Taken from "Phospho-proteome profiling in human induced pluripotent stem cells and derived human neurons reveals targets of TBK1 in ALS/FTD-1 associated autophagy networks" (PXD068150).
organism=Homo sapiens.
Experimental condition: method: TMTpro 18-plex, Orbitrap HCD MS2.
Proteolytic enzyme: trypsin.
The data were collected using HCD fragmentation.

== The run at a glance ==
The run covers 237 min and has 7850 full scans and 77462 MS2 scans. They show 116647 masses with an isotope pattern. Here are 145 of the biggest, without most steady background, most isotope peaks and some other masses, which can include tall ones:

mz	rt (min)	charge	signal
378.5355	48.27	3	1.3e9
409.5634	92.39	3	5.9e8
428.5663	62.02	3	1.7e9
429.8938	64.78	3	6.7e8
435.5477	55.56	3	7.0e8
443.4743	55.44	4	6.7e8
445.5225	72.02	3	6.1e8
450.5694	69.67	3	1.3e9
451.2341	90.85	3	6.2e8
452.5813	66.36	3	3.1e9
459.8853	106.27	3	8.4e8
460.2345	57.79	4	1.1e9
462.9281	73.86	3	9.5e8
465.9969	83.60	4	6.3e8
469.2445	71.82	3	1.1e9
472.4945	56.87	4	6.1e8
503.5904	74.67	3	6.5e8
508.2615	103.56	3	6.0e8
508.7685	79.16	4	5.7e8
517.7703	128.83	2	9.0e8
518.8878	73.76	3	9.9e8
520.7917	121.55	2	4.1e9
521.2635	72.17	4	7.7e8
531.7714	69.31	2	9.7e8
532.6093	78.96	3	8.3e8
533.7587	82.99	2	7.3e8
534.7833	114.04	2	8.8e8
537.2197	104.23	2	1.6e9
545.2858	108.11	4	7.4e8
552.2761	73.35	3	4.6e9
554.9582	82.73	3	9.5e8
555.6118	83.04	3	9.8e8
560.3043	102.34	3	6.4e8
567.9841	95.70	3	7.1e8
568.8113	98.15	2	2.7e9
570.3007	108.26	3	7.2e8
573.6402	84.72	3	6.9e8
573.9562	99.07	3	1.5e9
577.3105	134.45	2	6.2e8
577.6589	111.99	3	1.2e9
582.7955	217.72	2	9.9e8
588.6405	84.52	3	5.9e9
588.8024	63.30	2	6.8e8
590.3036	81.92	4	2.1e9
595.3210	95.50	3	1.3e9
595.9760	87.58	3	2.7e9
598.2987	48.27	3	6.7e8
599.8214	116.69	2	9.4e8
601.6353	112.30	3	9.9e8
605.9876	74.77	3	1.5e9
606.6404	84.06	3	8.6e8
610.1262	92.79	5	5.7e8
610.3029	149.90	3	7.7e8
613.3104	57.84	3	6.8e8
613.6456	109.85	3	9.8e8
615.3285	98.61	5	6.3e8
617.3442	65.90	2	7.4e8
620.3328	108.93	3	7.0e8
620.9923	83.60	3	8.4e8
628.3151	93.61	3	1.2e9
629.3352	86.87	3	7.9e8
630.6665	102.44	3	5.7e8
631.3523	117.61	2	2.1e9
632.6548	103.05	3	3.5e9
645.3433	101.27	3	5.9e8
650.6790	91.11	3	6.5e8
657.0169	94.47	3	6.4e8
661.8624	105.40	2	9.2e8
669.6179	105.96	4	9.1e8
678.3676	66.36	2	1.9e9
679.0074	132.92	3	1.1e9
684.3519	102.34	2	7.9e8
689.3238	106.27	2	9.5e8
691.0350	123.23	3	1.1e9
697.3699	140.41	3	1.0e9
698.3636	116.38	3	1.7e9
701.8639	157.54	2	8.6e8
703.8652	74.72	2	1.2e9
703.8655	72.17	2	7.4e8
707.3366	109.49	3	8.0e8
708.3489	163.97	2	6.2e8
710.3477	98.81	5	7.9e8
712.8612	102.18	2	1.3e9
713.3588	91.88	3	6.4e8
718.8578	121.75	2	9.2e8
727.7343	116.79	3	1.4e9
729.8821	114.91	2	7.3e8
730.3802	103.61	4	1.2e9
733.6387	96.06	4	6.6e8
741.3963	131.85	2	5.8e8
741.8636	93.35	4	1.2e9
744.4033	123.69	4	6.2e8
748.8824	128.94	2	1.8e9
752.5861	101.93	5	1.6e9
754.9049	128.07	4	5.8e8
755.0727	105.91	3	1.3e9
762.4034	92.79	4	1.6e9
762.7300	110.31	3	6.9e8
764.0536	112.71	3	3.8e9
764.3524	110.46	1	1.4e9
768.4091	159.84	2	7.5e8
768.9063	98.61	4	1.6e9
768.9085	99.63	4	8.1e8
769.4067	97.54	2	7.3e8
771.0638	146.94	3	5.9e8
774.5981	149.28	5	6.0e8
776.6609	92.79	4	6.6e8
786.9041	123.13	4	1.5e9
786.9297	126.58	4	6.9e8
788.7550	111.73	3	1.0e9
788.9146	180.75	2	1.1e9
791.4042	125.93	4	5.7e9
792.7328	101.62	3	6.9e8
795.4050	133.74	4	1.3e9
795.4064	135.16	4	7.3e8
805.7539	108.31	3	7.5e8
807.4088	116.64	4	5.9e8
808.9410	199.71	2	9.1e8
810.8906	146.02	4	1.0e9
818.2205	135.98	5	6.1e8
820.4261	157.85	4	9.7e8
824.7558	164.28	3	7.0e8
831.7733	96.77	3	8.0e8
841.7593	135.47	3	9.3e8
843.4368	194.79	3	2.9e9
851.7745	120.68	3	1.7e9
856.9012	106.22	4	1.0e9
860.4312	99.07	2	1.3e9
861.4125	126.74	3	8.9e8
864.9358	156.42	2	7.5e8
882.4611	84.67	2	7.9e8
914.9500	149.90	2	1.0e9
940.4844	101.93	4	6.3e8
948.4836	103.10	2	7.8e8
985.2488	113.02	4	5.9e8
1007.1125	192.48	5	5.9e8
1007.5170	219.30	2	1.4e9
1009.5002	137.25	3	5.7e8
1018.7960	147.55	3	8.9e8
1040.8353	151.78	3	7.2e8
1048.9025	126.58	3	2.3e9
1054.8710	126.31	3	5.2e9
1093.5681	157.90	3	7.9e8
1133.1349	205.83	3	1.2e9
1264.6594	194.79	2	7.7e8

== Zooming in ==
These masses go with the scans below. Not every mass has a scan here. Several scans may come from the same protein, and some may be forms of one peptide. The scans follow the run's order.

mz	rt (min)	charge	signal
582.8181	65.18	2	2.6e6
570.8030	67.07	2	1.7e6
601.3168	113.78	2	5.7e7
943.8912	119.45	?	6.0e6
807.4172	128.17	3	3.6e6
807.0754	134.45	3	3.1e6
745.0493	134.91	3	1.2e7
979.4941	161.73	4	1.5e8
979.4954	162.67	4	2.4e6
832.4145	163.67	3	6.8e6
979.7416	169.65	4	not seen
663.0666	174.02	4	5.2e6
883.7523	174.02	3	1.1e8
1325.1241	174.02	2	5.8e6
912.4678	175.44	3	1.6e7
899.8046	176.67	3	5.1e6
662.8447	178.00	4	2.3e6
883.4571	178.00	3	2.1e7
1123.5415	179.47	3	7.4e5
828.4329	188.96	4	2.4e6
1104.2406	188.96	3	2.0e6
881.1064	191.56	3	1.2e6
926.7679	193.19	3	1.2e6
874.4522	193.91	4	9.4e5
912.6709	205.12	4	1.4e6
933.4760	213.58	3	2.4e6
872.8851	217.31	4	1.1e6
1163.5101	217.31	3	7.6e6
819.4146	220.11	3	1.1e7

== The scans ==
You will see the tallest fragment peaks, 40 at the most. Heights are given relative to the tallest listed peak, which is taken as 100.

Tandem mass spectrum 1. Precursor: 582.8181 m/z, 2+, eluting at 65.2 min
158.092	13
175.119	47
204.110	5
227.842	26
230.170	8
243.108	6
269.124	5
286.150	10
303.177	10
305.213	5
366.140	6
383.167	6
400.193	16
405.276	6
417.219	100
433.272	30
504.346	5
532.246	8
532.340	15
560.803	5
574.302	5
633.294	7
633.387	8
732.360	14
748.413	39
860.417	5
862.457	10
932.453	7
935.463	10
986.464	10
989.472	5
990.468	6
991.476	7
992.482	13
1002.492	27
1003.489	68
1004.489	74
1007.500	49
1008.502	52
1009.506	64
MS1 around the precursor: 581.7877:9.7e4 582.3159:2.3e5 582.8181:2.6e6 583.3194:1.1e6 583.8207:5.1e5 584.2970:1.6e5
Interpretation: [TMTpro]-QVTDNQR
Reliability: 0.99
Matched peaks: 158.092 [y1-NH3], 175.119 [y1], 243.108 [internal NQ], 286.150 [y2-NH3], 303.177 [y2], 305.213 [whole tag], 400.193 [y3-NH3], 405.276 [a1], 417.219 [y3], 433.272 [b1], 504.346 [a2], 532.246 [y4], 532.340 [b2], 574.302 [precursor-NH3++], 633.294 [y5], 633.387 [b3], 732.360 [y6], 748.413 [b4], 862.457 [b5]

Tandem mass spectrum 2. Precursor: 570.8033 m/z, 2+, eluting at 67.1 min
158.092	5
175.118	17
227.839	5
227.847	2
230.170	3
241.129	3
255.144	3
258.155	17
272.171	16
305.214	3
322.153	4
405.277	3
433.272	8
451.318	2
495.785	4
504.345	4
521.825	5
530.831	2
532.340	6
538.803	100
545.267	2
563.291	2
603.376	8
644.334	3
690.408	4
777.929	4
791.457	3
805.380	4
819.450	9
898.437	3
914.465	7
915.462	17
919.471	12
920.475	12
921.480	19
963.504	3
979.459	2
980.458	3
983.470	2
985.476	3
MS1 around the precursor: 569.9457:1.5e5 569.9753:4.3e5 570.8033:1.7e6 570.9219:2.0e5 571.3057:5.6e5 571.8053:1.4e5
Interpretation: [TMTpro]-QVASEM[Oxidation]R
Reliability: 0.99
Matched peaks: 158.092 [y1-NH3], 175.118 [y1], 258.155 [y2-CH4SO], 305.214 [whole tag], 322.153 [y2], 405.277 [a1], 433.272 [b1], 504.345 [a2], 532.340 [b2], 538.803 [precursor-CH4SO++], 545.267 [y5-CH4SO], 603.376 [b3], 644.334 [y6-CH4SO], 690.408 [b4], 791.457 [a5], 819.450 [b5]

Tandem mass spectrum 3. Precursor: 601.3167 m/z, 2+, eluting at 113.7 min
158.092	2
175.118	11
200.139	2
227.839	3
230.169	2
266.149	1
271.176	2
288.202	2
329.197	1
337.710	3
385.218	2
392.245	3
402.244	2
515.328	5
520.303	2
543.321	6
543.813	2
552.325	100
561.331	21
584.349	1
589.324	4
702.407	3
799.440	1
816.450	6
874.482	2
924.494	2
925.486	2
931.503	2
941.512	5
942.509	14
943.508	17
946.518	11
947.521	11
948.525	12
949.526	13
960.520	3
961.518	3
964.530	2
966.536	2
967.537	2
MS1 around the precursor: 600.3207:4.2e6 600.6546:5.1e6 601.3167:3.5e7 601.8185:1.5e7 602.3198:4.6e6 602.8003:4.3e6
Interpretation: [TMTpro]-SQS[Phospho]LNIR
Reliability: 0.99
Matched peaks: 158.092 [y1-NH3], 175.118 [y1], 271.176 [y2-NH3], 288.202 [y2], 385.218 [y3-NH3], 392.245 [b1], 402.244 [y3], 515.328 [y4], 520.303 [b2], 552.325 [precursor-H3PO4++], 584.349 [y5-H3PO4], 589.324 [b3-H3PO4], 702.407 [b4-H3PO4], 816.450 [b5-H3PO4]

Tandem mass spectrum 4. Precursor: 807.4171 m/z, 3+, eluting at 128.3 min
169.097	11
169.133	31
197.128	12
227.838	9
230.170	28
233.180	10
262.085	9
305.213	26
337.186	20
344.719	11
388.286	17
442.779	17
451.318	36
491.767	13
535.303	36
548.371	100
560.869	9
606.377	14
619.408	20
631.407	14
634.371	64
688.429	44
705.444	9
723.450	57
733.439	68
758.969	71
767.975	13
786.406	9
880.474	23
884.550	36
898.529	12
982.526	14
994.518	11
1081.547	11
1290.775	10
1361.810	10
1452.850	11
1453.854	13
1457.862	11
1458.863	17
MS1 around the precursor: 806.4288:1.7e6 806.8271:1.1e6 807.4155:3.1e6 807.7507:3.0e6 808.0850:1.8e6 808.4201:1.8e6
Interpretation: [TMTpro]-TEVVM[Oxidation]NSQQTPVGT[Phospho]PK[TMTpro]
Reliability: 0.99
Matched peaks: 169.133 [internal PV-CO], 197.128 [internal PV], 262.085 [internal M[Oxidation]N], 305.213 [whole tag], 344.719 [y4-H3PO4++], 442.779 [y6-H3PO4++], 451.318 [y1], 491.767 [y6++], 535.303 [b2], 548.371 [y2], 606.377 [a3], 631.407 [y3-H3PO4], 634.371 [b3], 688.429 [y4-H3PO4], 705.444 [a4], 733.439 [b4], 786.406 [y4], 880.474 [b5], 884.550 [y6-H3PO4], 982.526 [y6], 994.518 [b6], 1081.547 [b7]

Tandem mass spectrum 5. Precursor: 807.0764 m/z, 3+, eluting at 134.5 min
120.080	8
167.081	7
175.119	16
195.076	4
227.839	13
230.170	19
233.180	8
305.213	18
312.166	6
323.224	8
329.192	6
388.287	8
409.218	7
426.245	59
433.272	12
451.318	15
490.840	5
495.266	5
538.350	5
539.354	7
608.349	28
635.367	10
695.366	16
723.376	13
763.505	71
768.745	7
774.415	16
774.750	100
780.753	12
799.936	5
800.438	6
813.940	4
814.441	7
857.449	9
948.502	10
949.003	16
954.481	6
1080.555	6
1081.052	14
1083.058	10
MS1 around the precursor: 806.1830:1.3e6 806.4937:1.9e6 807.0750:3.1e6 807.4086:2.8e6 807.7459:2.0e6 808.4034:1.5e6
Interpretation: [TMTpro]-QFDASTPK[TMTpro]N[Deamidated]DIS[Phospho]PPGR
Reliability: 0.90
Matched peaks: 120.080 [Imm-F], 175.119 [y1], 305.213 [whole tag], 312.166 [y3-NH3], 329.192 [y3], 409.218 [y4-NH3], 426.245 [y4], 433.272 [b1], 495.266 [y5-H3PO4], 608.349 [y6-H3PO4], 695.366 [b3], 723.376 [y7-H3PO4], 774.415 [precursor-H3PO4+++], 799.936 [b9++], 800.438 [b9++ M+1], 813.940 [y13-H3PO4++], 814.441 [y13-H3PO4++ M+1], 857.449 [b10++], 948.502 [b12-H3PO4++], 949.003 [b12-H3PO4++ M+1], 954.481 [b6]

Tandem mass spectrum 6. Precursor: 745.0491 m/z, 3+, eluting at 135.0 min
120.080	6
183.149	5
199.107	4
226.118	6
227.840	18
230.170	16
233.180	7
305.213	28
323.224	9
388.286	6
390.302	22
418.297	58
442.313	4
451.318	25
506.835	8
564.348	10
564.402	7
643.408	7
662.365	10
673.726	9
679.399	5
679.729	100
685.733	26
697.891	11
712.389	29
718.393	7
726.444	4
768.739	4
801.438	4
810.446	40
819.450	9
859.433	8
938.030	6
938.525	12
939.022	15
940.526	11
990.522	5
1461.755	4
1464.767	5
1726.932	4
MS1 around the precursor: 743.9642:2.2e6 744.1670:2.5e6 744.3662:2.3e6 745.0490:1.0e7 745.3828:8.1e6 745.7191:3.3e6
Interpretation: [TMTpro]-LPQT[Phospho]S[Phospho]DDEK[TMTpro]K[TMTpro]
Reliability: 0.99
Matched peaks: 305.213 [whole tag], 390.302 [a1], 418.297 [b1], 442.313 [y2++], 451.318 [y1], 506.835 [y3++], 564.348 [y4++], 643.408 [b3], 712.389 [precursor-H3PO4+++], 726.444 [b4-H3PO4], 859.433 [y9-H3PO4++]

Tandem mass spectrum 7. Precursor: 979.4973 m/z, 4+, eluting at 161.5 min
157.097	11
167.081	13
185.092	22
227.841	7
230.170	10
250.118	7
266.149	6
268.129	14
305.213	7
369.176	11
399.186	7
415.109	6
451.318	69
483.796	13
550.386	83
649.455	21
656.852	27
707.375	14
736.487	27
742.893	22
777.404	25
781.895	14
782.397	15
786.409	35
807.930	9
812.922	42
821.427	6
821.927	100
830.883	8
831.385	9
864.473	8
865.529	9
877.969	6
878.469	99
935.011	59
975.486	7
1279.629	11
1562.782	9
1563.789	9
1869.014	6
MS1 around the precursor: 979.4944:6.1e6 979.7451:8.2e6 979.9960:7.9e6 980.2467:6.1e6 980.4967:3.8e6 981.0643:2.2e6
Interpretation: [TMTpro]-NK[TMTpro]DSGSDTASAIIPSTTPSVDS[Phospho]DDESVVK[TMTpro]
Reliability: 0.75
Next best: [TMTpro]-NK[TMTpro]DSGSDTASAIIPSTTPS[Phospho]VDSDDESVVK[TMTpro] - 0.25
Positional isomers that this scan does not fully resolve.
Matched peaks for the first candidate: 157.097 [internal PS-CO], 167.081 [internal PS-H2O], 185.092 [internal PS], 305.213 [whole tag], 399.186 [internal PSVD], 451.318 [y1], 483.796 [b3++], 550.386 [y2], 649.455 [y3], 656.852 [b7++], 707.375 [b8++], 736.487 [y4], 742.893 [b9++], 777.404 [b10-H2O++], 781.895 [y12-H3PO4++], 782.397 [y12-H3PO4++ M+1], 786.409 [b10++], 812.922 [b11-H2O++], 821.927 [b11++], 830.883 [y12++], 831.385 [y12++ M+1], 865.529 [y5], 878.469 [b12++], 935.011 [b13++], 1279.629 [y9-H3PO4], 1562.782 [y12-H3PO4], 1563.789 [y12-H3PO4 M+1], 1869.014 [b13]

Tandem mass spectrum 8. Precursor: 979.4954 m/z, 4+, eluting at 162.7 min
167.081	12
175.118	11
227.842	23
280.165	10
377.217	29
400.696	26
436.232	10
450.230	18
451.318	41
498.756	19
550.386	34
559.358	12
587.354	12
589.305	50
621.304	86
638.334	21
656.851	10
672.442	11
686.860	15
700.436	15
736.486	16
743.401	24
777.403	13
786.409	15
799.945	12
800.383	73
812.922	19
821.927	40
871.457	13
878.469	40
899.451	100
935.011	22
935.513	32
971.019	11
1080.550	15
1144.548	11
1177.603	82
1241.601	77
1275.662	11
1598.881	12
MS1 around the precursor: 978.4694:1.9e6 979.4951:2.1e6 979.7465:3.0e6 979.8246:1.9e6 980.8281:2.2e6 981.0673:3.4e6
Interpretation: [TMTpro]-NK[TMTpro]DSGSDTASAIIPSTT[Phospho]PSVDSDDESVVK[TMTpro]
Reliability: 0.35
Next best: [TMTpro]-NK[TMTpro]DSGSDTASAIIPSTTPSVDS[Phospho]DDESVVK[TMTpro] - 0.15; [TMTpro]-NK[TMTpro]DSGSDTASAIIPSTTPS[Phospho]VDSDDESVVK[TMTpro] - 0.15; [TMTpro]-NK[TMTpro]DSGSDTASAIIPS[Phospho]TTPSVDSDDESVVK[TMTpro] - 0.10
Positional isomers that this scan does not fully resolve.
Matched peaks for the first candidate: 451.318 [y1], 550.386 [y2], 656.851 [b7++], 736.486 [y4], 777.403 [b10-H2O++], 786.409 [b10++], 812.922 [b11-H2O++], 821.927 [b11++], 878.469 [b12++], 935.011 [b13++], 935.513 [b13++ M+1]

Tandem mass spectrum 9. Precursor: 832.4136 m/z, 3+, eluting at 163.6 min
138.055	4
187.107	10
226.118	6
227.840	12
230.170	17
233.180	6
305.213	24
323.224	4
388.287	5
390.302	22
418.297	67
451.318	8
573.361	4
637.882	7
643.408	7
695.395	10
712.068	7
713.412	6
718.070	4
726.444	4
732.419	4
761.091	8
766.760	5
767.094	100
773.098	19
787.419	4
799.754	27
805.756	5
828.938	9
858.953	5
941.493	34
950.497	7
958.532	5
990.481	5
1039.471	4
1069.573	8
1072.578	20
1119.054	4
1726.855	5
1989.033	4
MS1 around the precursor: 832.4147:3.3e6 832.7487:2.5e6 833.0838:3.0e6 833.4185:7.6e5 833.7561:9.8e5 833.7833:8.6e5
Against scan 6, the neutral mass is about 262.09 Da heavier. Shared peaks include scan 6's b1 and b3. Moved by the same mass, divided by the ion's charge: scan 6's y1 to 713.412 (y3 here), y2++ to 573.361 (y4++ here), y3++ to 637.882 (y5++ here), y4++ to 695.395 (y6++ here).
Interpretation: [TMTpro]-LPQT[Phospho]S[Phospho]DDEK[TMTpro]K[TMTpro]DF
Reliability: 0.99
Matched peaks: 305.213 [whole tag], 390.302 [a1], 418.297 [b1], 573.361 [y4++], 637.882 [y5++], 643.408 [b3], 695.395 [y6++], 713.412 [y3], 726.444 [b4-H3PO4], 787.419 [y8-H3PO4++], 799.754 [precursor-H3PO4+++], 990.481 [y11-H3PO4++], 1039.471 [y11++]

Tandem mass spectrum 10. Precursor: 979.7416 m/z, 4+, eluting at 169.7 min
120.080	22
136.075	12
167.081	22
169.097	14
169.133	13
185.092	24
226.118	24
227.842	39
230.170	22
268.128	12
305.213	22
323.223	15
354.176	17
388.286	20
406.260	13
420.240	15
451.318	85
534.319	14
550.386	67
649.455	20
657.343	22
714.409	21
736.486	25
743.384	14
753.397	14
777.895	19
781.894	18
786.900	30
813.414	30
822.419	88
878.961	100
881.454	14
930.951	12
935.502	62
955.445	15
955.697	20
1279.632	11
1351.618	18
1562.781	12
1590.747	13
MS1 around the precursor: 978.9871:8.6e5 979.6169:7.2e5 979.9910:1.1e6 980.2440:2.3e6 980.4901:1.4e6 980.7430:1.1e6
Interpretation: [TMTpro]-N[Deamidated]K[TMTpro]DSGSDTASAIIPSTTPS[Phospho]VDSDDESVVK[TMTpro]
Reliability: 0.90
Matched peaks: 167.081 [internal PS-H2O], 185.092 [internal PS], 305.213 [whole tag], 420.240 [b1], 451.318 [y1], 550.386 [y2], 649.455 [y3], 657.343 [b7++], 736.486 [y4], 743.384 [b9++], 777.895 [b10-H2O++], 781.894 [y12-H3PO4++], 786.900 [b10++], 813.414 [b11-H2O++], 822.419 [b11++], 878.961 [b12++], 935.502 [b13++], 1279.632 [y9-H2O], 1562.781 [y12-H3PO4]

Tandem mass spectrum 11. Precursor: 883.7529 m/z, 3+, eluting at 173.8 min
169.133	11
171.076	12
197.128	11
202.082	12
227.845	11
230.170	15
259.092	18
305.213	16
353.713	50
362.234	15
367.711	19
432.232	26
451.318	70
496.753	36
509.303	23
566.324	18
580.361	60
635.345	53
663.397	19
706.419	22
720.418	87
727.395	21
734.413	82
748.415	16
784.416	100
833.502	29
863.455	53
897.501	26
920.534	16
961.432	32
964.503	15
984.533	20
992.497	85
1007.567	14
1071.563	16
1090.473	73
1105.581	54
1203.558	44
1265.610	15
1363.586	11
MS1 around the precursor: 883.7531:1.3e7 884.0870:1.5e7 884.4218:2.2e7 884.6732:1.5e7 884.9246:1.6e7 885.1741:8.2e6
Interpretation: [TMTpro]-GFGS[Phospho]VEELC[Carbamidomethyl]TNSSLGM[Oxidation]EK[TMTpro]
Reliability: 0.99
Matched peaks: 202.082 [internal NS], 259.092 [internal EE], 305.213 [whole tag], 362.234 [b1], 451.318 [y1], 509.303 [b2], 566.324 [b3], 580.361 [y2], 635.345 [b4-H3PO4], 663.397 [y3-CH4SO], 720.418 [y4-CH4SO], 727.395 [y3], 734.413 [b5-H3PO4], 784.416 [y4], 833.502 [y5-CH4SO], 863.455 [b6-H3PO4], 897.501 [y5], 920.534 [y6-CH4SO], 961.432 [b6], 984.533 [y6], 992.497 [b7-H3PO4], 1007.567 [y7-CH4SO], 1071.563 [y7], 1090.473 [b7], 1105.581 [b8-H3PO4], 1203.558 [b8], 1265.610 [b9-H3PO4], 1363.586 [b9]

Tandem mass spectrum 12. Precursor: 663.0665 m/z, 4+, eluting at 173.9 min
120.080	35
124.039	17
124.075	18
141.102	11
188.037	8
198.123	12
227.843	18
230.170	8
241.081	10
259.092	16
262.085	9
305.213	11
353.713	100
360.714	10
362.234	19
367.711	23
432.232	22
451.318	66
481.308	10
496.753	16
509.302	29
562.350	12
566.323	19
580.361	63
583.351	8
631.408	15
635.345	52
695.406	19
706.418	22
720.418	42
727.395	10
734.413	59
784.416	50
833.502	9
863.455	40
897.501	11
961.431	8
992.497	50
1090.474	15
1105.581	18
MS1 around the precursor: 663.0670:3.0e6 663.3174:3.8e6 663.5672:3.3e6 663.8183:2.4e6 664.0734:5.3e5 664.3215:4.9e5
Same neutral mass as scan 11, at another charge and at about the same time. The peaks in common include scan 11's b3, b6, b7, y1, y2, y3, y4 and y5.
Interpretation: [TMTpro]-GFGS[Phospho]VEELC[Carbamidomethyl]TNSSLGM[Oxidation]EK[TMTpro]
Reliability: 0.99
Matched peaks: 120.080 [Imm-F], 241.081 [internal EE-H2O], 259.092 [internal EE], 262.085 [internal C[Carbamidomethyl]T], 305.213 [whole tag], 362.234 [b1], 451.318 [y1], 481.308 [a2], 509.302 [b2], 562.350 [y2-H2O], 566.323 [b3], 580.361 [y2], 635.345 [b4-H3PO4], 720.418 [y4-CH4SO], 727.395 [y3], 734.413 [b5-H3PO4], 784.416 [y4], 833.502 [y5-CH4SO], 863.455 [b6-H3PO4], 897.501 [y5], 961.431 [b6], 992.497 [b7-H3PO4], 1090.474 [b7], 1105.581 [b8-H3PO4]

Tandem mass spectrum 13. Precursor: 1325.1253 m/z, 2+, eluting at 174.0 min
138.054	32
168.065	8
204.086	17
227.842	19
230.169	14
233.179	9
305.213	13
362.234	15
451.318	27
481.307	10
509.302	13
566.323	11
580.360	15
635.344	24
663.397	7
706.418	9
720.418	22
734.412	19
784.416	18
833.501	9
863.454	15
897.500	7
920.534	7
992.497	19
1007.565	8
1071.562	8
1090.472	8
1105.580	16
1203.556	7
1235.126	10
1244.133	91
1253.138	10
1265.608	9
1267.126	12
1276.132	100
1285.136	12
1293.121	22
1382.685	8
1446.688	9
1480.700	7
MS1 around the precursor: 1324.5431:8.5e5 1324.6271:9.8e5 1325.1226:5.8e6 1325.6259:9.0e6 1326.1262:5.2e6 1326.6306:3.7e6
Same neutral mass as scan 11, in a different charge state and at about the same time. Shared peaks include that scan's b3, b7, b8, y1, y2, y4, y5 and y7.
Interpretation: [TMTpro]-GFGS[Phospho]VEELC[Carbamidomethyl]TNSSLGM[Oxidation]EK[TMTpro]
Reliability: 0.99
Matched peaks: 305.213 [whole tag], 362.234 [b1], 451.318 [y1], 481.307 [a2], 509.302 [b2], 566.323 [b3], 580.360 [y2], 635.344 [b4-H3PO4], 663.397 [y3-CH4SO], 720.418 [y4-CH4SO], 734.412 [b5-H3PO4], 784.416 [y4], 833.501 [y5-CH4SO], 863.454 [b6-H3PO4], 897.500 [y5], 920.534 [y6-CH4SO], 992.497 [b7-H3PO4], 1007.565 [y7-CH4SO], 1071.562 [y7], 1090.472 [b7], 1105.580 [b8-H3PO4], 1203.556 [b8], 1265.608 [b9-H3PO4], 1276.132 [precursor-H3PO4++], 1293.121 [precursor-CH4SO++], 1382.685 [y10-CH4SO], 1446.688 [y10], 1480.700 [b11-H3PO4]

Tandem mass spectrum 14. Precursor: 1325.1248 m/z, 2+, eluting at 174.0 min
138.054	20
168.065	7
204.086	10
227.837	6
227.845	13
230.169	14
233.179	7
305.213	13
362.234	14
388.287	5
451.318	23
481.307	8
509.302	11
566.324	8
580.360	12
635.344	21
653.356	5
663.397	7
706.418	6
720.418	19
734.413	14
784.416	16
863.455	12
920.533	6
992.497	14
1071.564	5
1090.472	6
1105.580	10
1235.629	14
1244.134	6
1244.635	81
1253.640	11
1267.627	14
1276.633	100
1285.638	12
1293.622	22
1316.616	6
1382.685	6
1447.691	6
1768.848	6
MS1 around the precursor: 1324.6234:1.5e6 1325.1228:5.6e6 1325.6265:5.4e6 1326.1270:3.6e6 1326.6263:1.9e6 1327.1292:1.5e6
The same precursor as scan 13 and at about the same time. Recurring here: scan 13's b1, b2, b3, b7, y1, y2, y4 and y7.
Interpretation: [TMTpro]-GFGS[Phospho]VEELC[Carbamidomethyl]TNSSLGM[Oxidation]EK[TMTpro]
Reliability: 0.99
Matched peaks: 305.213 [whole tag], 362.234 [b1], 451.318 [y1], 481.307 [a2], 509.302 [b2], 566.324 [b3], 580.360 [y2], 635.344 [b4-H3PO4], 663.397 [y3-CH4SO], 720.418 [y4-CH4SO], 734.413 [b5-H3PO4], 784.416 [y4], 863.455 [b6-H3PO4], 920.533 [y6-CH4SO], 992.497 [b7-H3PO4], 1071.564 [y7], 1090.472 [b7], 1105.580 [b8-H3PO4], 1316.616 [precursor-NH3++], 1382.685 [y10-CH4SO]

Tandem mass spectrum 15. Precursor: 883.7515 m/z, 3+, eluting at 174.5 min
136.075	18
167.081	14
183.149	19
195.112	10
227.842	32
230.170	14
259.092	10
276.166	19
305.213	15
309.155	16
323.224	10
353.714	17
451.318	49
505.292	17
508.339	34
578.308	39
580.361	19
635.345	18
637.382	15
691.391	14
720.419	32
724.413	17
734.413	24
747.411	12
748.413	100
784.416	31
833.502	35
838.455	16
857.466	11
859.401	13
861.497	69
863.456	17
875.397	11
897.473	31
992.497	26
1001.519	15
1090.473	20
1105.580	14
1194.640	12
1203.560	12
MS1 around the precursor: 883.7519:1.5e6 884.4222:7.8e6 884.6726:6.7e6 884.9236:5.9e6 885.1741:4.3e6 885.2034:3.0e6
The same neutral mass as scan 14, at another charge and at about the same time. Recurring here: that scan's b7, y1, y2 and y4.
Interpretation: [TMTpro]-GFGS[Phospho]VEELC[Carbamidomethyl]TNSSLGM[Oxidation]EK[TMTpro]
Reliability: 0.90
Matched peaks: 305.213 [whole tag], 451.318 [y1], 580.361 [y2], 635.345 [b4-H3PO4], 720.419 [y4-CH4SO], 734.413 [b5-H3PO4], 784.416 [y4], 833.502 [y5-CH4SO], 863.456 [b6-H3PO4], 992.497 [b7-H3PO4], 1090.473 [b7], 1105.580 [b8-H3PO4], 1203.560 [b8]

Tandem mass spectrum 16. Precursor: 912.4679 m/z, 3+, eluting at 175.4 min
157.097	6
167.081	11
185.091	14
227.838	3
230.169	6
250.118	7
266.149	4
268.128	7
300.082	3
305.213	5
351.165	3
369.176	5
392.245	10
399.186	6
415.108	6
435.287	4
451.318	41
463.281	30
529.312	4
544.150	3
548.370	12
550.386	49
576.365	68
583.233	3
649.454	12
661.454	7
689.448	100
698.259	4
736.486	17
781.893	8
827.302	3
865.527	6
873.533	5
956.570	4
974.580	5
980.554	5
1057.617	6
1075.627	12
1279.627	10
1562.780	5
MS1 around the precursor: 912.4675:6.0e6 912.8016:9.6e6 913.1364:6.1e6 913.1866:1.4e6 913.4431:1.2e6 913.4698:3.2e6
Relative to scan 10, the neutral mass is about 1180.56 Da lighter. Recurring here: scan 10's y1, y2, y3 and y4.
Interpretation: [TMTpro]-SAIIPSTTPSVDS[Phospho]DDESVVK[TMTpro]
Reliability: 0.70
Next best: [TMTpro]-SAIIPSTTPS[Phospho]VDSDDESVVK[TMTpro] - 0.30
Positional isomers that this scan does not fully resolve.
Matched peaks for the first candidate: 157.097 [internal PS-CO], 167.081 [internal PS-H2O], 185.091 [internal PS], 305.213 [whole tag], 392.245 [b1], 399.186 [internal PSVD], 435.287 [a2], 451.318 [y1], 463.281 [b2], 548.370 [a3], 550.386 [y2], 576.365 [b3], 649.454 [y3], 661.454 [a4], 689.448 [b4], 736.486 [y4], 781.893 [y12-H3PO4++], 865.527 [y5], 873.533 [b6], 956.570 [b7-H2O], 974.580 [b7], 980.554 [y6], 1057.617 [b8-H2O], 1075.627 [b8], 1279.627 [y9-H3PO4], 1562.780 [y12-H3PO4]

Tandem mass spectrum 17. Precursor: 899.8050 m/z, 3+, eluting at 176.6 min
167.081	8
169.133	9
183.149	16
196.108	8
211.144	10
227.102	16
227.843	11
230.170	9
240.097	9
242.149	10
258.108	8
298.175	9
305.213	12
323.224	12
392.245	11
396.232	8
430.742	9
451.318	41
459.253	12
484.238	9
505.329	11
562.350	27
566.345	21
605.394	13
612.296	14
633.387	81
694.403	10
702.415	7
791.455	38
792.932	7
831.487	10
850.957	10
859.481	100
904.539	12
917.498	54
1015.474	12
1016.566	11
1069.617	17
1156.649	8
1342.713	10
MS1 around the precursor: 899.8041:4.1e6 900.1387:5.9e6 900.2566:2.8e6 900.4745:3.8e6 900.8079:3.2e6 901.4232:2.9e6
Interpretation: [TMTpro]-SLGAPEPLSGEQLVGS[Phospho]PQDK[TMTpro]
Reliability: 0.99
Matched peaks: 183.149 [internal PL-CO], 211.144 [internal PL], 227.102 [internal PE], 240.097 [internal EQ-H2O], 242.149 [internal QL], 258.108 [internal EQ], 298.175 [internal PLS], 305.213 [whole tag], 392.245 [b1], 396.232 [y4++], 430.742 [y5-H3PO4++], 451.318 [y1], 459.253 [y6-H3PO4++], 484.238 [internal PLSGE], 505.329 [b2], 562.350 [b3], 566.345 [y2], 605.394 [a4], 612.296 [internal PLSGEQ], 633.387 [b4], 694.403 [y3], 791.455 [y4], 831.487 [a6], 859.481 [b6], 917.498 [y6-H3PO4], 1015.474 [y6], 1016.566 [y7-H3PO4], 1069.617 [b8], 1156.649 [b9], 1342.713 [b11]

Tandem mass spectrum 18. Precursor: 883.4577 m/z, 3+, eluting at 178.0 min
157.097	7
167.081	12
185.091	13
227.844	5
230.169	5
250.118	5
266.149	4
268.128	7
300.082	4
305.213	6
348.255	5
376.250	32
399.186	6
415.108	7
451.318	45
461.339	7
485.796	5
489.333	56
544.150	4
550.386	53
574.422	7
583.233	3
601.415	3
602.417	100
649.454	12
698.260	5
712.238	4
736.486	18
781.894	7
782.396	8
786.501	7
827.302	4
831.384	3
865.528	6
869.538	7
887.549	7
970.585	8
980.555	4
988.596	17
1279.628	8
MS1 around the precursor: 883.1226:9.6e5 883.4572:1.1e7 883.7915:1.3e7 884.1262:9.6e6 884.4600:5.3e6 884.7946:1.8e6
Relative to scan 10, the neutral mass is about 1267.59 Da lighter. Shared peaks include that scan's y1, y2, y3 and y4.
Interpretation: [TMTpro]-AIIPSTTPSVDS[Phospho]DDESVVK[TMTpro]
Reliability: 0.65
Next best: [TMTpro]-AIIPSTTPS[Phospho]VDSDDESVVK[TMTpro] - 0.35
Positional isomers that this scan does not fully resolve.
Matched peaks for the first candidate: 157.097 [internal PS-CO], 167.081 [internal PS-H2O], 185.091 [internal PS], 305.213 [whole tag], 348.255 [a1], 376.250 [b1], 399.186 [internal PSVD], 451.318 [y1], 461.339 [a2], 489.333 [b2], 550.386 [y2], 574.422 [a3], 602.417 [b3], 649.454 [y3], 736.486 [y4], 781.894 [y12-H3PO4++], 782.396 [y12-H3PO4++ M+1], 786.501 [b5], 865.528 [y5], 869.538 [b6-H2O], 887.549 [b6], 970.585 [b7-H2O], 980.555 [y6], 988.596 [b7], 1279.628 [y9-H3PO4]

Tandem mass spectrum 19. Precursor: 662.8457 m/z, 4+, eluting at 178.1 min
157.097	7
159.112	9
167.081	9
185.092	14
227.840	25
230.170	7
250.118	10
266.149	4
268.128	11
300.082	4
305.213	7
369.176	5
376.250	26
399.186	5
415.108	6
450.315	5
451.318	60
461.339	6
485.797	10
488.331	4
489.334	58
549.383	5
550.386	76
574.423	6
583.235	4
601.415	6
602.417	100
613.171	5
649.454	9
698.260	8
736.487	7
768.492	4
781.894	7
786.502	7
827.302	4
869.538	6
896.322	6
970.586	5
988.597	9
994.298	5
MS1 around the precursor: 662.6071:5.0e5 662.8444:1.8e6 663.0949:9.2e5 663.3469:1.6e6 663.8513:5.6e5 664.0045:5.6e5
Interpretation: [TMTpro]-AIIPSTTPS[Phospho]VDSDDESVVK[TMTpro]
Reliability: 0.40
Next best: [TMTpro]-AIIPSTTPSVDS[Phospho]DDESVVK[TMTpro] - 0.30; [TMTpro]-AIIPSTT[Phospho]PSVDSDDESVVK[TMTpro] - 0.15; [TMTpro]-AIIPST[Phospho]TPSVDSDDESVVK[TMTpro] - 0.05
Positional isomers that this scan does not fully resolve.
Matched peaks for the first candidate: 157.097 [internal PS-CO], 167.081 [internal PS-H2O], 185.092 [internal PS], 305.213 [whole tag], 376.250 [b1], 451.318 [y1], 461.339 [a2], 489.334 [b2], 550.386 [y2], 574.423 [a3], 602.417 [b3], 649.454 [y3], 736.487 [y4], 768.492 [b5-H2O], 781.894 [y12-H3PO4++], 786.502 [b5], 869.538 [b6-H2O], 970.586 [b7-H2O], 988.597 [b7]

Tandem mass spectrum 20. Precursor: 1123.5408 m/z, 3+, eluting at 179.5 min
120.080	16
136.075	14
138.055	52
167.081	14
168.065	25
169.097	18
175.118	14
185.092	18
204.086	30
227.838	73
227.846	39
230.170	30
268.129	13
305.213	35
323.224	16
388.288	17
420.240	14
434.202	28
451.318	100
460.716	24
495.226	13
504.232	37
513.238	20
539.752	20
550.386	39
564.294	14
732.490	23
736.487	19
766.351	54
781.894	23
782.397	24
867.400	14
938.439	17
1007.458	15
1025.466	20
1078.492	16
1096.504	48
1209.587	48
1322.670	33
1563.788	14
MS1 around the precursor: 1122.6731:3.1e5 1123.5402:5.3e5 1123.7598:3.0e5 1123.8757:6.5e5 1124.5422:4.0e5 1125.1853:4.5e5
Compared with scan 10, this peptide measures about 547.34 Da lighter. The peaks in common include that scan's y1, y2 and y4.
Interpretation: [TMTpro]-DSGSDTASAIIPSTTPSVDS[Phospho]DDESVVK[TMTpro]
Reliability: 0.55
Next best: [TMTpro]-DSGSDTASAIIPSTTPS[Phospho]VDSDDESVVK[TMTpro] - 0.30; [TMTpro]-DSGSDTASAIIPSTT[Phospho]PSVDSDDESVVK[TMTpro] - 0.05
Positional isomers that this scan does not fully resolve.
Matched peaks for the first candidate: 167.081 [internal PS-H2O], 185.092 [internal PS], 305.213 [whole tag], 420.240 [b1], 451.318 [y1], 550.386 [y2], 564.294 [b3], 736.487 [y4], 766.351 [b5], 781.894 [y12-H3PO4++], 782.397 [y12-H3PO4++ M+1], 867.400 [b6], 938.439 [b7], 1007.458 [b8-H2O], 1025.466 [b8], 1078.492 [b9-H2O], 1096.504 [b9], 1209.587 [b10], 1322.670 [b11]

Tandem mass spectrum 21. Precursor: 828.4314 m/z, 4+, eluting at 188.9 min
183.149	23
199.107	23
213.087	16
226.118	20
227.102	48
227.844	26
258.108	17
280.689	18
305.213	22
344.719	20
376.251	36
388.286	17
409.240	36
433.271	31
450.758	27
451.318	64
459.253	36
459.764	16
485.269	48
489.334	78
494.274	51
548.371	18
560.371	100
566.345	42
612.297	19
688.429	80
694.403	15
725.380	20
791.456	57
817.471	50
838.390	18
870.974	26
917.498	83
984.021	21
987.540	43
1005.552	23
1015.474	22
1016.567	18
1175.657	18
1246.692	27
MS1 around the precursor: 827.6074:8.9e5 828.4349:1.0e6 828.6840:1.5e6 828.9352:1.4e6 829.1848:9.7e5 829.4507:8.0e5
Relative to scan 17, the neutral mass is about 613.30 Da heavier. Shared peaks include that scan's y1, y2, y3, y4 and y6. Shifted by that mass: scan 17's b1 to 1005.552 (b7 here), b3 to 1175.657 (b9 here), b4 to 1246.692 (b10 here).
Interpretation: [TMTpro]-ALAQETSLGAPEPLSGEQLVGS[Phospho]PQDK[TMTpro]
Reliability: 0.99
Matched peaks: 199.107 [internal PE-CO], 226.118 [internal PQ], 227.102 [internal PE], 258.108 [internal QE], 305.213 [whole tag], 376.251 [b1], 451.318 [y1], 459.253 [y6-H3PO4++], 489.334 [b2], 560.371 [b3], 566.345 [y2], 612.297 [internal PLSGEQ], 688.429 [b4], 694.403 [y3], 791.456 [y4], 817.471 [b5], 870.974 [y14-H3PO4++], 917.498 [y6-H3PO4], 984.021 [y16-H3PO4++], 987.540 [b7-H2O], 1005.552 [b7], 1015.474 [y6], 1016.567 [y7-H3PO4], 1175.657 [b9], 1246.692 [b10]

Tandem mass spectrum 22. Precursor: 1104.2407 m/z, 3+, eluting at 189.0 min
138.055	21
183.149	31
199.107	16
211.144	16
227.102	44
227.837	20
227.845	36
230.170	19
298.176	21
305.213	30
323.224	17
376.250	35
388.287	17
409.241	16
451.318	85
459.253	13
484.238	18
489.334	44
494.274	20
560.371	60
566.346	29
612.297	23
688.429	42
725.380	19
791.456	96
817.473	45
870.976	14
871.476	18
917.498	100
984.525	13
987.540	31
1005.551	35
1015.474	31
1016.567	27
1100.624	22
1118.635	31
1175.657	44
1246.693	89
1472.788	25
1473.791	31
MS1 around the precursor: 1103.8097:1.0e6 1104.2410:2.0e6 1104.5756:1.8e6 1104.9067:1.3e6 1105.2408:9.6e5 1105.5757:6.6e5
Same neutral mass as scan 21, at another charge and at about the same time. Shared peaks include scan 21's b5, b7, b9, b10, y1, y2, y4 and y6.
Interpretation: [TMTpro]-ALAQETSLGAPEPLSGEQLVGS[Phospho]PQDK[TMTpro]
Reliability: 0.99
Matched peaks: 183.149 [internal PL-CO], 199.107 [internal PE-CO], 211.144 [internal PL], 227.102 [internal PE], 298.176 [internal PLS], 305.213 [whole tag], 376.250 [b1], 451.318 [y1], 459.253 [y6-H3PO4++], 484.238 [internal PLSGE], 489.334 [b2], 560.371 [b3], 566.346 [y2], 612.297 [internal PLSGEQ], 688.429 [b4], 791.456 [y4], 817.473 [b5], 870.976 [y14-H3PO4++], 871.476 [y14-H3PO4++ M+1], 917.498 [y6-H3PO4], 987.540 [b7-H2O], 1005.551 [b7], 1015.474 [y6], 1016.567 [y7-H3PO4], 1100.624 [b8-H2O], 1118.635 [b8], 1175.657 [b9], 1246.693 [b10], 1472.788 [b12], 1473.791 [b12 M+1]

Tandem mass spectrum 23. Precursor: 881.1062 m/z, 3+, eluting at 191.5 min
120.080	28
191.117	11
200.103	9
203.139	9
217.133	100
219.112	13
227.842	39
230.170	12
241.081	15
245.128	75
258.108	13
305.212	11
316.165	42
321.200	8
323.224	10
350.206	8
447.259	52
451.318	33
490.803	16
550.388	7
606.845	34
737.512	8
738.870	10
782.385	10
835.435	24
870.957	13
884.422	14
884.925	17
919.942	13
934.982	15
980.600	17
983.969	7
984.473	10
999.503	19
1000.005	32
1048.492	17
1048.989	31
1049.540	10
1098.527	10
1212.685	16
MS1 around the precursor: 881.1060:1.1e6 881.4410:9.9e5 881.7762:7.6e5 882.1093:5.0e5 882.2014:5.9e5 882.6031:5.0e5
Interpretation: [TMTpro]-K[TMTpro]QDYS[Phospho]PSSGEAQEVPFAL
Reliability: 0.98
Matched peaks: 120.080 [Imm-F], 203.139 [y2], 258.108 [internal GEA], 305.212 [whole tag], 316.165 [internal PFA], 350.206 [y3], 447.259 [y4], 490.803 [b3++], 606.845 [b5-H3PO4++], 737.512 [b1], 738.870 [b7-H2O++], 782.385 [b8-H2O++], 835.435 [b10-H3PO4++], 870.957 [b11-H3PO4++], 884.422 [b10++], 884.925 [b10++ M+1], 919.942 [b11++], 934.982 [b12-H3PO4++], 980.600 [b3], 983.969 [b12++], 984.473 [b12++ M+1], 999.503 [b13-H3PO4++], 1000.005 [b13-H3PO4++ M+1], 1048.492 [b13++], 1048.989 [b13++ M+1], 1212.685 [b5-H3PO4]

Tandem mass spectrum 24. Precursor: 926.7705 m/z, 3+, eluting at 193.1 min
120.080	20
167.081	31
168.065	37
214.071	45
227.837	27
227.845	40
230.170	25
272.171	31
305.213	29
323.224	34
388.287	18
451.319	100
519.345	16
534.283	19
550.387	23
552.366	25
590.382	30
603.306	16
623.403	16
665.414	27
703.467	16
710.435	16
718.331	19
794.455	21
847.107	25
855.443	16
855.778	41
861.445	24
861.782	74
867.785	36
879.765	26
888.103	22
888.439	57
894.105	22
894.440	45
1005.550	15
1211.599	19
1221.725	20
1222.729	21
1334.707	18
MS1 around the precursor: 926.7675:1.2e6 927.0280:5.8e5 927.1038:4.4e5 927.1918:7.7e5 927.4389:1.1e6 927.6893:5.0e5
Interpretation: [TMTpro]-GGDS[Phospho]DTSSEGS[Phospho]IFQELK[TMTpro]PR
Reliability: 0.25
Next best: [TMTpro]-GGDS[Phospho]DTS[Phospho]SEGSIFQELK[TMTpro]PR - 0.20; [TMTpro]-GGDS[Phospho]DTSS[Phospho]EGSIFQELK[TMTpro]PR - 0.20; [TMTpro]-GGDS[Phospho]DT[Phospho]SSEGSIFQELK[TMTpro]PR - 0.10
Positional isomers that this scan does not fully resolve.
Matched peaks for the first candidate: 120.080 [Imm-F], 272.171 [y2], 305.213 [whole tag], 534.283 [b3], 603.306 [b4-H3PO4], 718.331 [b5-H3PO4], 894.105 [precursor-H3PO4+++], 894.440 [precursor-H3PO4+++ M+1], 1221.725 [y7], 1222.729 [y7 M+1]

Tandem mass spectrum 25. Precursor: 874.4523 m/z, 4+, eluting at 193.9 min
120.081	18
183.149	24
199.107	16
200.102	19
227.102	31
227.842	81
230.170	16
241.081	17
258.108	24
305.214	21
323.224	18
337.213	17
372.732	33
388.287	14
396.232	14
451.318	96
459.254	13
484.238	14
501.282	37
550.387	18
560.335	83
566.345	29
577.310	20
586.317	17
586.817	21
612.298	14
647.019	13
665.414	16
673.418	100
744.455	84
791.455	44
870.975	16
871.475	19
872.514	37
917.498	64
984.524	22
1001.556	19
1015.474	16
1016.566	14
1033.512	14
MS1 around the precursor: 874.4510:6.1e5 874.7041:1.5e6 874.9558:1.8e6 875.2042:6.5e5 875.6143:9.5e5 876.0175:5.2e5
Compared with scan 22, the neutral mass is about 184.08 Da heavier. Recurring here: that scan's y1, y2, y4 and y6. Moved by the same mass: that scan's b1 to 560.335 (b3 here), b2 to 673.418 (b4 here), b3 to 744.455 (b5 here), b4 to 872.514 (b6 here), b5 to 1001.556 (b7 here).
Interpretation: [TMTpro]-PSALAQETSLGAPEPLSGEQLVGS[Phospho]PQDK[TMTpro]
Reliability: 0.90
Matched peaks: 199.107 [internal PE-CO], 200.102 [internal AQ], 227.102 [internal PE], 258.108 [internal QE], 305.214 [whole tag], 396.232 [y4++], 451.318 [y1], 459.254 [y6-H3PO4++], 484.238 [internal PLSGE], 560.335 [b3], 566.345 [y2], 612.298 [internal PLSGEQ], 673.418 [b4], 744.455 [b5], 791.455 [y4], 870.975 [y14-H3PO4++], 871.475 [y14-H3PO4++ M+1], 872.514 [b6], 917.498 [y6-H3PO4], 984.524 [b7-NH3], 1001.556 [b7], 1015.474 [y6], 1016.566 [y7-H3PO4]

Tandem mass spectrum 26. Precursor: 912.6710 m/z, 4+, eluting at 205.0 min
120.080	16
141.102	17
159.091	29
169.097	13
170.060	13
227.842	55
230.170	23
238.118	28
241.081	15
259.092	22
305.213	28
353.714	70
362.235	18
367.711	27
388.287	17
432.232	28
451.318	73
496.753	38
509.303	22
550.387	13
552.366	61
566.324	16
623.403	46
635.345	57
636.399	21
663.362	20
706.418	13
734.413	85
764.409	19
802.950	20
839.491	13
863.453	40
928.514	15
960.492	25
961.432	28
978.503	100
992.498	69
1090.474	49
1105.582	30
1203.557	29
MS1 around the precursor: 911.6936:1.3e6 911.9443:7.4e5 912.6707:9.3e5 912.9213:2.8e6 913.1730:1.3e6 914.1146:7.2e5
Interpretation: [TMTpro]-GFGS[Phospho]VEELC[Carbamidomethyl]TNS[Phospho]SLGM[Oxidation]EK[TMTpro]S[Phospho]FATK[TMTpro]
Reliability: 0.45
Next best: [TMTpro]-GFGS[Phospho]VEELC[Carbamidomethyl]TNSS[Phospho]LGM[Oxidation]EK[TMTpro]S[Phospho]FATK[TMTpro] - 0.40; [TMTpro]-GFGS[Phospho]VEELC[Carbamidomethyl]T[Phospho]NSSLGM[Oxidation]EK[TMTpro]S[Phospho]FATK[TMTpro] - 0.15
Positional isomers that this scan does not fully resolve.
Matched peaks for the first candidate: 120.080 [Imm-F], 241.081 [internal EE-H2O], 259.092 [internal EE], 305.213 [whole tag], 362.235 [b1], 451.318 [y1], 509.303 [b2], 552.366 [y2], 566.324 [b3], 623.403 [y3], 635.345 [b4-H3PO4], 636.399 [y6-H3PO4++], 734.413 [b5-H3PO4], 802.950 [y9-H3PO4++], 839.491 [y5-H3PO4], 863.453 [b6-H3PO4], 961.432 [b6], 992.498 [b7-H3PO4], 1090.474 [b7], 1105.582 [b8-H3PO4], 1203.557 [b8]

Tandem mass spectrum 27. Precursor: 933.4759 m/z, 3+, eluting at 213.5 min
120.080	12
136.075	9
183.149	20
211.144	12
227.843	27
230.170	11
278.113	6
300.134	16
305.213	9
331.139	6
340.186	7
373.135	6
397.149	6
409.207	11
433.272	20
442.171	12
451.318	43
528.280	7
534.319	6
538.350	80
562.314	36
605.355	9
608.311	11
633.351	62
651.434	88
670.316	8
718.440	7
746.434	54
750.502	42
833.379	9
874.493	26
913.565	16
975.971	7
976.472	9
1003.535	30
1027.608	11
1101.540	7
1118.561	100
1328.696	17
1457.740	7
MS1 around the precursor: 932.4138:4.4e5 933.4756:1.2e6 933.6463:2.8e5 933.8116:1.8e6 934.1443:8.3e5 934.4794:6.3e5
Interpretation: [TMTpro]-QEALQEDPLES[Phospho]FNYVLSK[TMTpro]
Reliability: 0.99
Matched peaks: 120.080 [Imm-F], 136.075 [Imm-Y], 183.149 [internal PL-CO], 211.144 [internal PL], 278.113 [internal NY], 305.213 [whole tag], 340.186 [internal PLE], 373.135 [internal QED], 433.272 [b1], 451.318 [y1], 534.319 [a2], 538.350 [y2], 562.314 [b2], 605.355 [a3], 633.351 [b3], 651.434 [y3], 718.440 [a4], 746.434 [b4], 750.502 [y4], 874.493 [b5], 913.565 [y5], 1003.535 [b6], 1027.608 [y6], 1101.540 [b7-NH3], 1118.561 [b7], 1328.696 [b9], 1457.740 [b10]

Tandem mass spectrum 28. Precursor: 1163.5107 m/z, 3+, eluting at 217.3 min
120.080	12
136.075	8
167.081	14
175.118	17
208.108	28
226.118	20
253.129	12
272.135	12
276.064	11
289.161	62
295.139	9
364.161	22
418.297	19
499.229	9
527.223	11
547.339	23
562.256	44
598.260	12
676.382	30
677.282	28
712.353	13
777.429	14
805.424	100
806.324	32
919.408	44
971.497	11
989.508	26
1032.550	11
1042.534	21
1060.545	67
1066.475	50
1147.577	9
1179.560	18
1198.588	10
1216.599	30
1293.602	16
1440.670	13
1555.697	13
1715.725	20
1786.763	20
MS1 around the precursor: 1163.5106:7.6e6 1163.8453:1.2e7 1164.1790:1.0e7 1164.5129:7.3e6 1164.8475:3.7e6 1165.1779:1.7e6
Interpretation: [TMTpro]-LEEEPSASS[Phospho]PQYAC[Carbamidomethyl]DFNLFLEDSADNR
Reliability: 0.98
Matched peaks: 120.080 [Imm-F], 136.075 [Imm-Y], 175.118 [y1], 226.118 [internal PQ], 272.135 [y2-NH3], 276.064 [internal C[Carbamidomethyl]D], 289.161 [y2], 418.297 [b1], 547.339 [b2], 562.256 [y5], 676.382 [b3], 677.282 [y6], 777.429 [a4], 805.424 [b4], 806.324 [y7], 919.408 [y8], 971.497 [b6-H2O], 989.508 [b6], 1032.550 [a7], 1042.534 [b7-H2O], 1060.545 [b7], 1066.475 [y9], 1147.577 [b8], 1179.560 [y10], 1216.599 [b9-H3PO4], 1293.602 [y11], 1440.670 [y12], 1555.697 [y13], 1715.725 [y14], 1786.763 [y15]

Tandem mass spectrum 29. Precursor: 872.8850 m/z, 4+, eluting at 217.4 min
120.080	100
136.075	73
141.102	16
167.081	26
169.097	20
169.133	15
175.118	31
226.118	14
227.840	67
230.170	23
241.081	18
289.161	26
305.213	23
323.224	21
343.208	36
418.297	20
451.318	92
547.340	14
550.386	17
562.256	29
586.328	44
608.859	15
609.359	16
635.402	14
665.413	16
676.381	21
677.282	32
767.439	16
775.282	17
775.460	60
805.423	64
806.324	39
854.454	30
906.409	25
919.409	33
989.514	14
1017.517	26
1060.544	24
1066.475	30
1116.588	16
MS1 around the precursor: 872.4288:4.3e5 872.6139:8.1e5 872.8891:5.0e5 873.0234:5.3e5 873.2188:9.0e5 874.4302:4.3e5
Same neutral mass as scan 28, at another charge and at about the same time. The peaks in common include scan 28's b7, y1, y2, y5, y6, y7, y8 and y9.
Interpretation: [TMTpro]-LEEEPSASS[Phospho]PQYAC[Carbamidomethyl]DFNLFLEDSADNR
Reliability: 0.75
Next best: [TMTpro]-LEEEPSAS[Phospho]SPQYAC[Carbamidomethyl]DFNLFLEDSADNR - 0.15; [TMTpro]-LEEEPSASSPQY[Phospho]AC[Carbamidomethyl]DFNLFLEDSADNR - 0.05
Positional isomers that this scan does not fully resolve.
Matched peaks for the first candidate: 120.080 [Imm-F], 136.075 [Imm-Y], 175.118 [y1], 226.118 [internal PQ], 289.161 [y2], 305.213 [whole tag], 418.297 [b1], 547.340 [b2], 562.256 [y5], 676.381 [b3], 677.282 [y6], 805.423 [b4], 806.324 [y7], 919.409 [y8], 989.514 [b6], 1060.544 [b7], 1066.475 [y9]

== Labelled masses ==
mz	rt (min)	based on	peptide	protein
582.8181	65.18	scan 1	[TMTpro]-QVTDNQR	PIK3C2A
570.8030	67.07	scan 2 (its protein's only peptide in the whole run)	[TMTpro]-QVASEM[Oxidation]R	DAPK3 (rests on one peptide)
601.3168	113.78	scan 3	[TMTpro]-SQS[Phospho]LNIR	PIK3C2A
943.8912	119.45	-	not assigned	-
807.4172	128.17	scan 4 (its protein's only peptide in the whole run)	[TMTpro]-TEVVM[Oxidation]NSQQTPVGT[Phospho]PK[TMTpro]	PALM (rests on one peptide)
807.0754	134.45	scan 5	[TMTpro]-QFDASTPK[TMTpro]N[Deamidated]DIS[Phospho]PPGR	ERCC6L
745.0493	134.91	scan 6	[TMTpro]-LPQT[Phospho]S[Phospho]DDEK[TMTpro]K[TMTpro]	SLIRP
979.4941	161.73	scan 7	[TMTpro]-NK[TMTpro]DSGSDTASAIIPSTTPSVDS[Phospho]DDESVVK[TMTpro] (site uncertain)	RAB11FIP1
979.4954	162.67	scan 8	[TMTpro]-NK[TMTpro]DSGSDTASAIIPSTT[Phospho]PSVDSDDESVVK[TMTpro] (only a guess)	RAB11FIP1, if the peptide is right
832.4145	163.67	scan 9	[TMTpro]-LPQT[Phospho]S[Phospho]DDEK[TMTpro]K[TMTpro]DF	SLIRP
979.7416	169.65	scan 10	[TMTpro]-N[Deamidated]K[TMTpro]DSGSDTASAIIPSTTPS[Phospho]VDSDDESVVK[TMTpro]	RAB11FIP1
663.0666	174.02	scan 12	[TMTpro]-GFGS[Phospho]VEELC[Carbamidomethyl]TNSSLGM[Oxidation]EK[TMTpro]	ERCC6L
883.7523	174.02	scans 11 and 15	[TMTpro]-GFGS[Phospho]VEELC[Carbamidomethyl]TNSSLGM[Oxidation]EK[TMTpro]	ERCC6L
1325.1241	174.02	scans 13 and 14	[TMTpro]-GFGS[Phospho]VEELC[Carbamidomethyl]TNSSLGM[Oxidation]EK[TMTpro]	ERCC6L
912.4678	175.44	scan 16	[TMTpro]-SAIIPSTTPSVDS[Phospho]DDESVVK[TMTpro] (site uncertain)	RAB11FIP1
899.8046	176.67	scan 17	[TMTpro]-SLGAPEPLSGEQLVGS[Phospho]PQDK[TMTpro]	ERCC6L
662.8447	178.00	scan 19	[TMTpro]-AIIPSTTPS[Phospho]VDSDDESVVK[TMTpro] (site uncertain)	RAB11FIP1
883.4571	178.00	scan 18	[TMTpro]-AIIPSTTPSVDS[Phospho]DDESVVK[TMTpro] (site uncertain)	RAB11FIP1
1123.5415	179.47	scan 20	[TMTpro]-DSGSDTASAIIPSTTPSVDS[Phospho]DDESVVK[TMTpro] (site uncertain)	RAB11FIP1
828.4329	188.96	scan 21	[TMTpro]-ALAQETSLGAPEPLSGEQLVGS[Phospho]PQDK[TMTpro]	ERCC6L
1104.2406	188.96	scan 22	[TMTpro]-ALAQETSLGAPEPLSGEQLVGS[Phospho]PQDK[TMTpro]	ERCC6L
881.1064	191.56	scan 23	[TMTpro]-K[TMTpro]QDYS[Phospho]PSSGEAQEVPFAL	RAB11FIP1
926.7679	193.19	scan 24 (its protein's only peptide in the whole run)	[TMTpro]-GGDS[Phospho]DTSSEGS[Phospho]IFQELK[TMTpro]PR (only a guess)	TRIM45, if the peptide is right (rests on one peptide)
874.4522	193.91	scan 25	[TMTpro]-PSALAQETSLGAPEPLSGEQLVGS[Phospho]PQDK[TMTpro]	ERCC6L
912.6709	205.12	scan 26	[TMTpro]-GFGS[Phospho]VEELC[Carbamidomethyl]TNS[Phospho]SLGM[Oxidation]EK[TMTpro]S[Phospho]FATK[TMTpro] (site uncertain)	ERCC6L
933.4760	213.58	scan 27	[TMTpro]-QEALQEDPLES[Phospho]FNYVLSK[TMTpro]	ERCC6L
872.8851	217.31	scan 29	[TMTpro]-LEEEPSASS[Phospho]PQYAC[Carbamidomethyl]DFNLFLEDSADNR (site uncertain)	ERCC6L
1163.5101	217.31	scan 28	[TMTpro]-LEEEPSASS[Phospho]PQYAC[Carbamidomethyl]DFNLFLEDSADNR	ERCC6L
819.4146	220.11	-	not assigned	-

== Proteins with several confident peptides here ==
- Scans 1 and 3: 2 peptides of Phosphatidylinositol 4-phosphate 3-kinase C2 domain-containing subunit alpha (PIK3C2A, O00443). These scans cover residues 47-53 and 336-342 of its 1686 residues.
- Scans 5, 11, 12, 13, 14, 15, 17, 21, 22, 25, 26, 27, 28 and 29: 8 peptides of DNA excision repair protein ERCC-6-like (ERCC6L, Q2NKX8). These scans cover residues 817-839, 854-871, 938-964, 1058-1073 and 1165-1192 of its 1250 residues.
- Scans 6 and 9: 2 peptides of SRA stem-loop-interacting RNA-binding protein, mitochondrial (SLIRP, Q9GZT3). These scans cover residues 98-109 of its 109 residues.
- Scans 7, 10, 16, 18, 19, 20 and 23: 5 peptides of Rab11 family-interacting protein 1 (RAB11FIP1, Q6WKZ4). These scans cover residues 181-209 and 713-730 of its 1283 residues. Scan 8 may belong here too.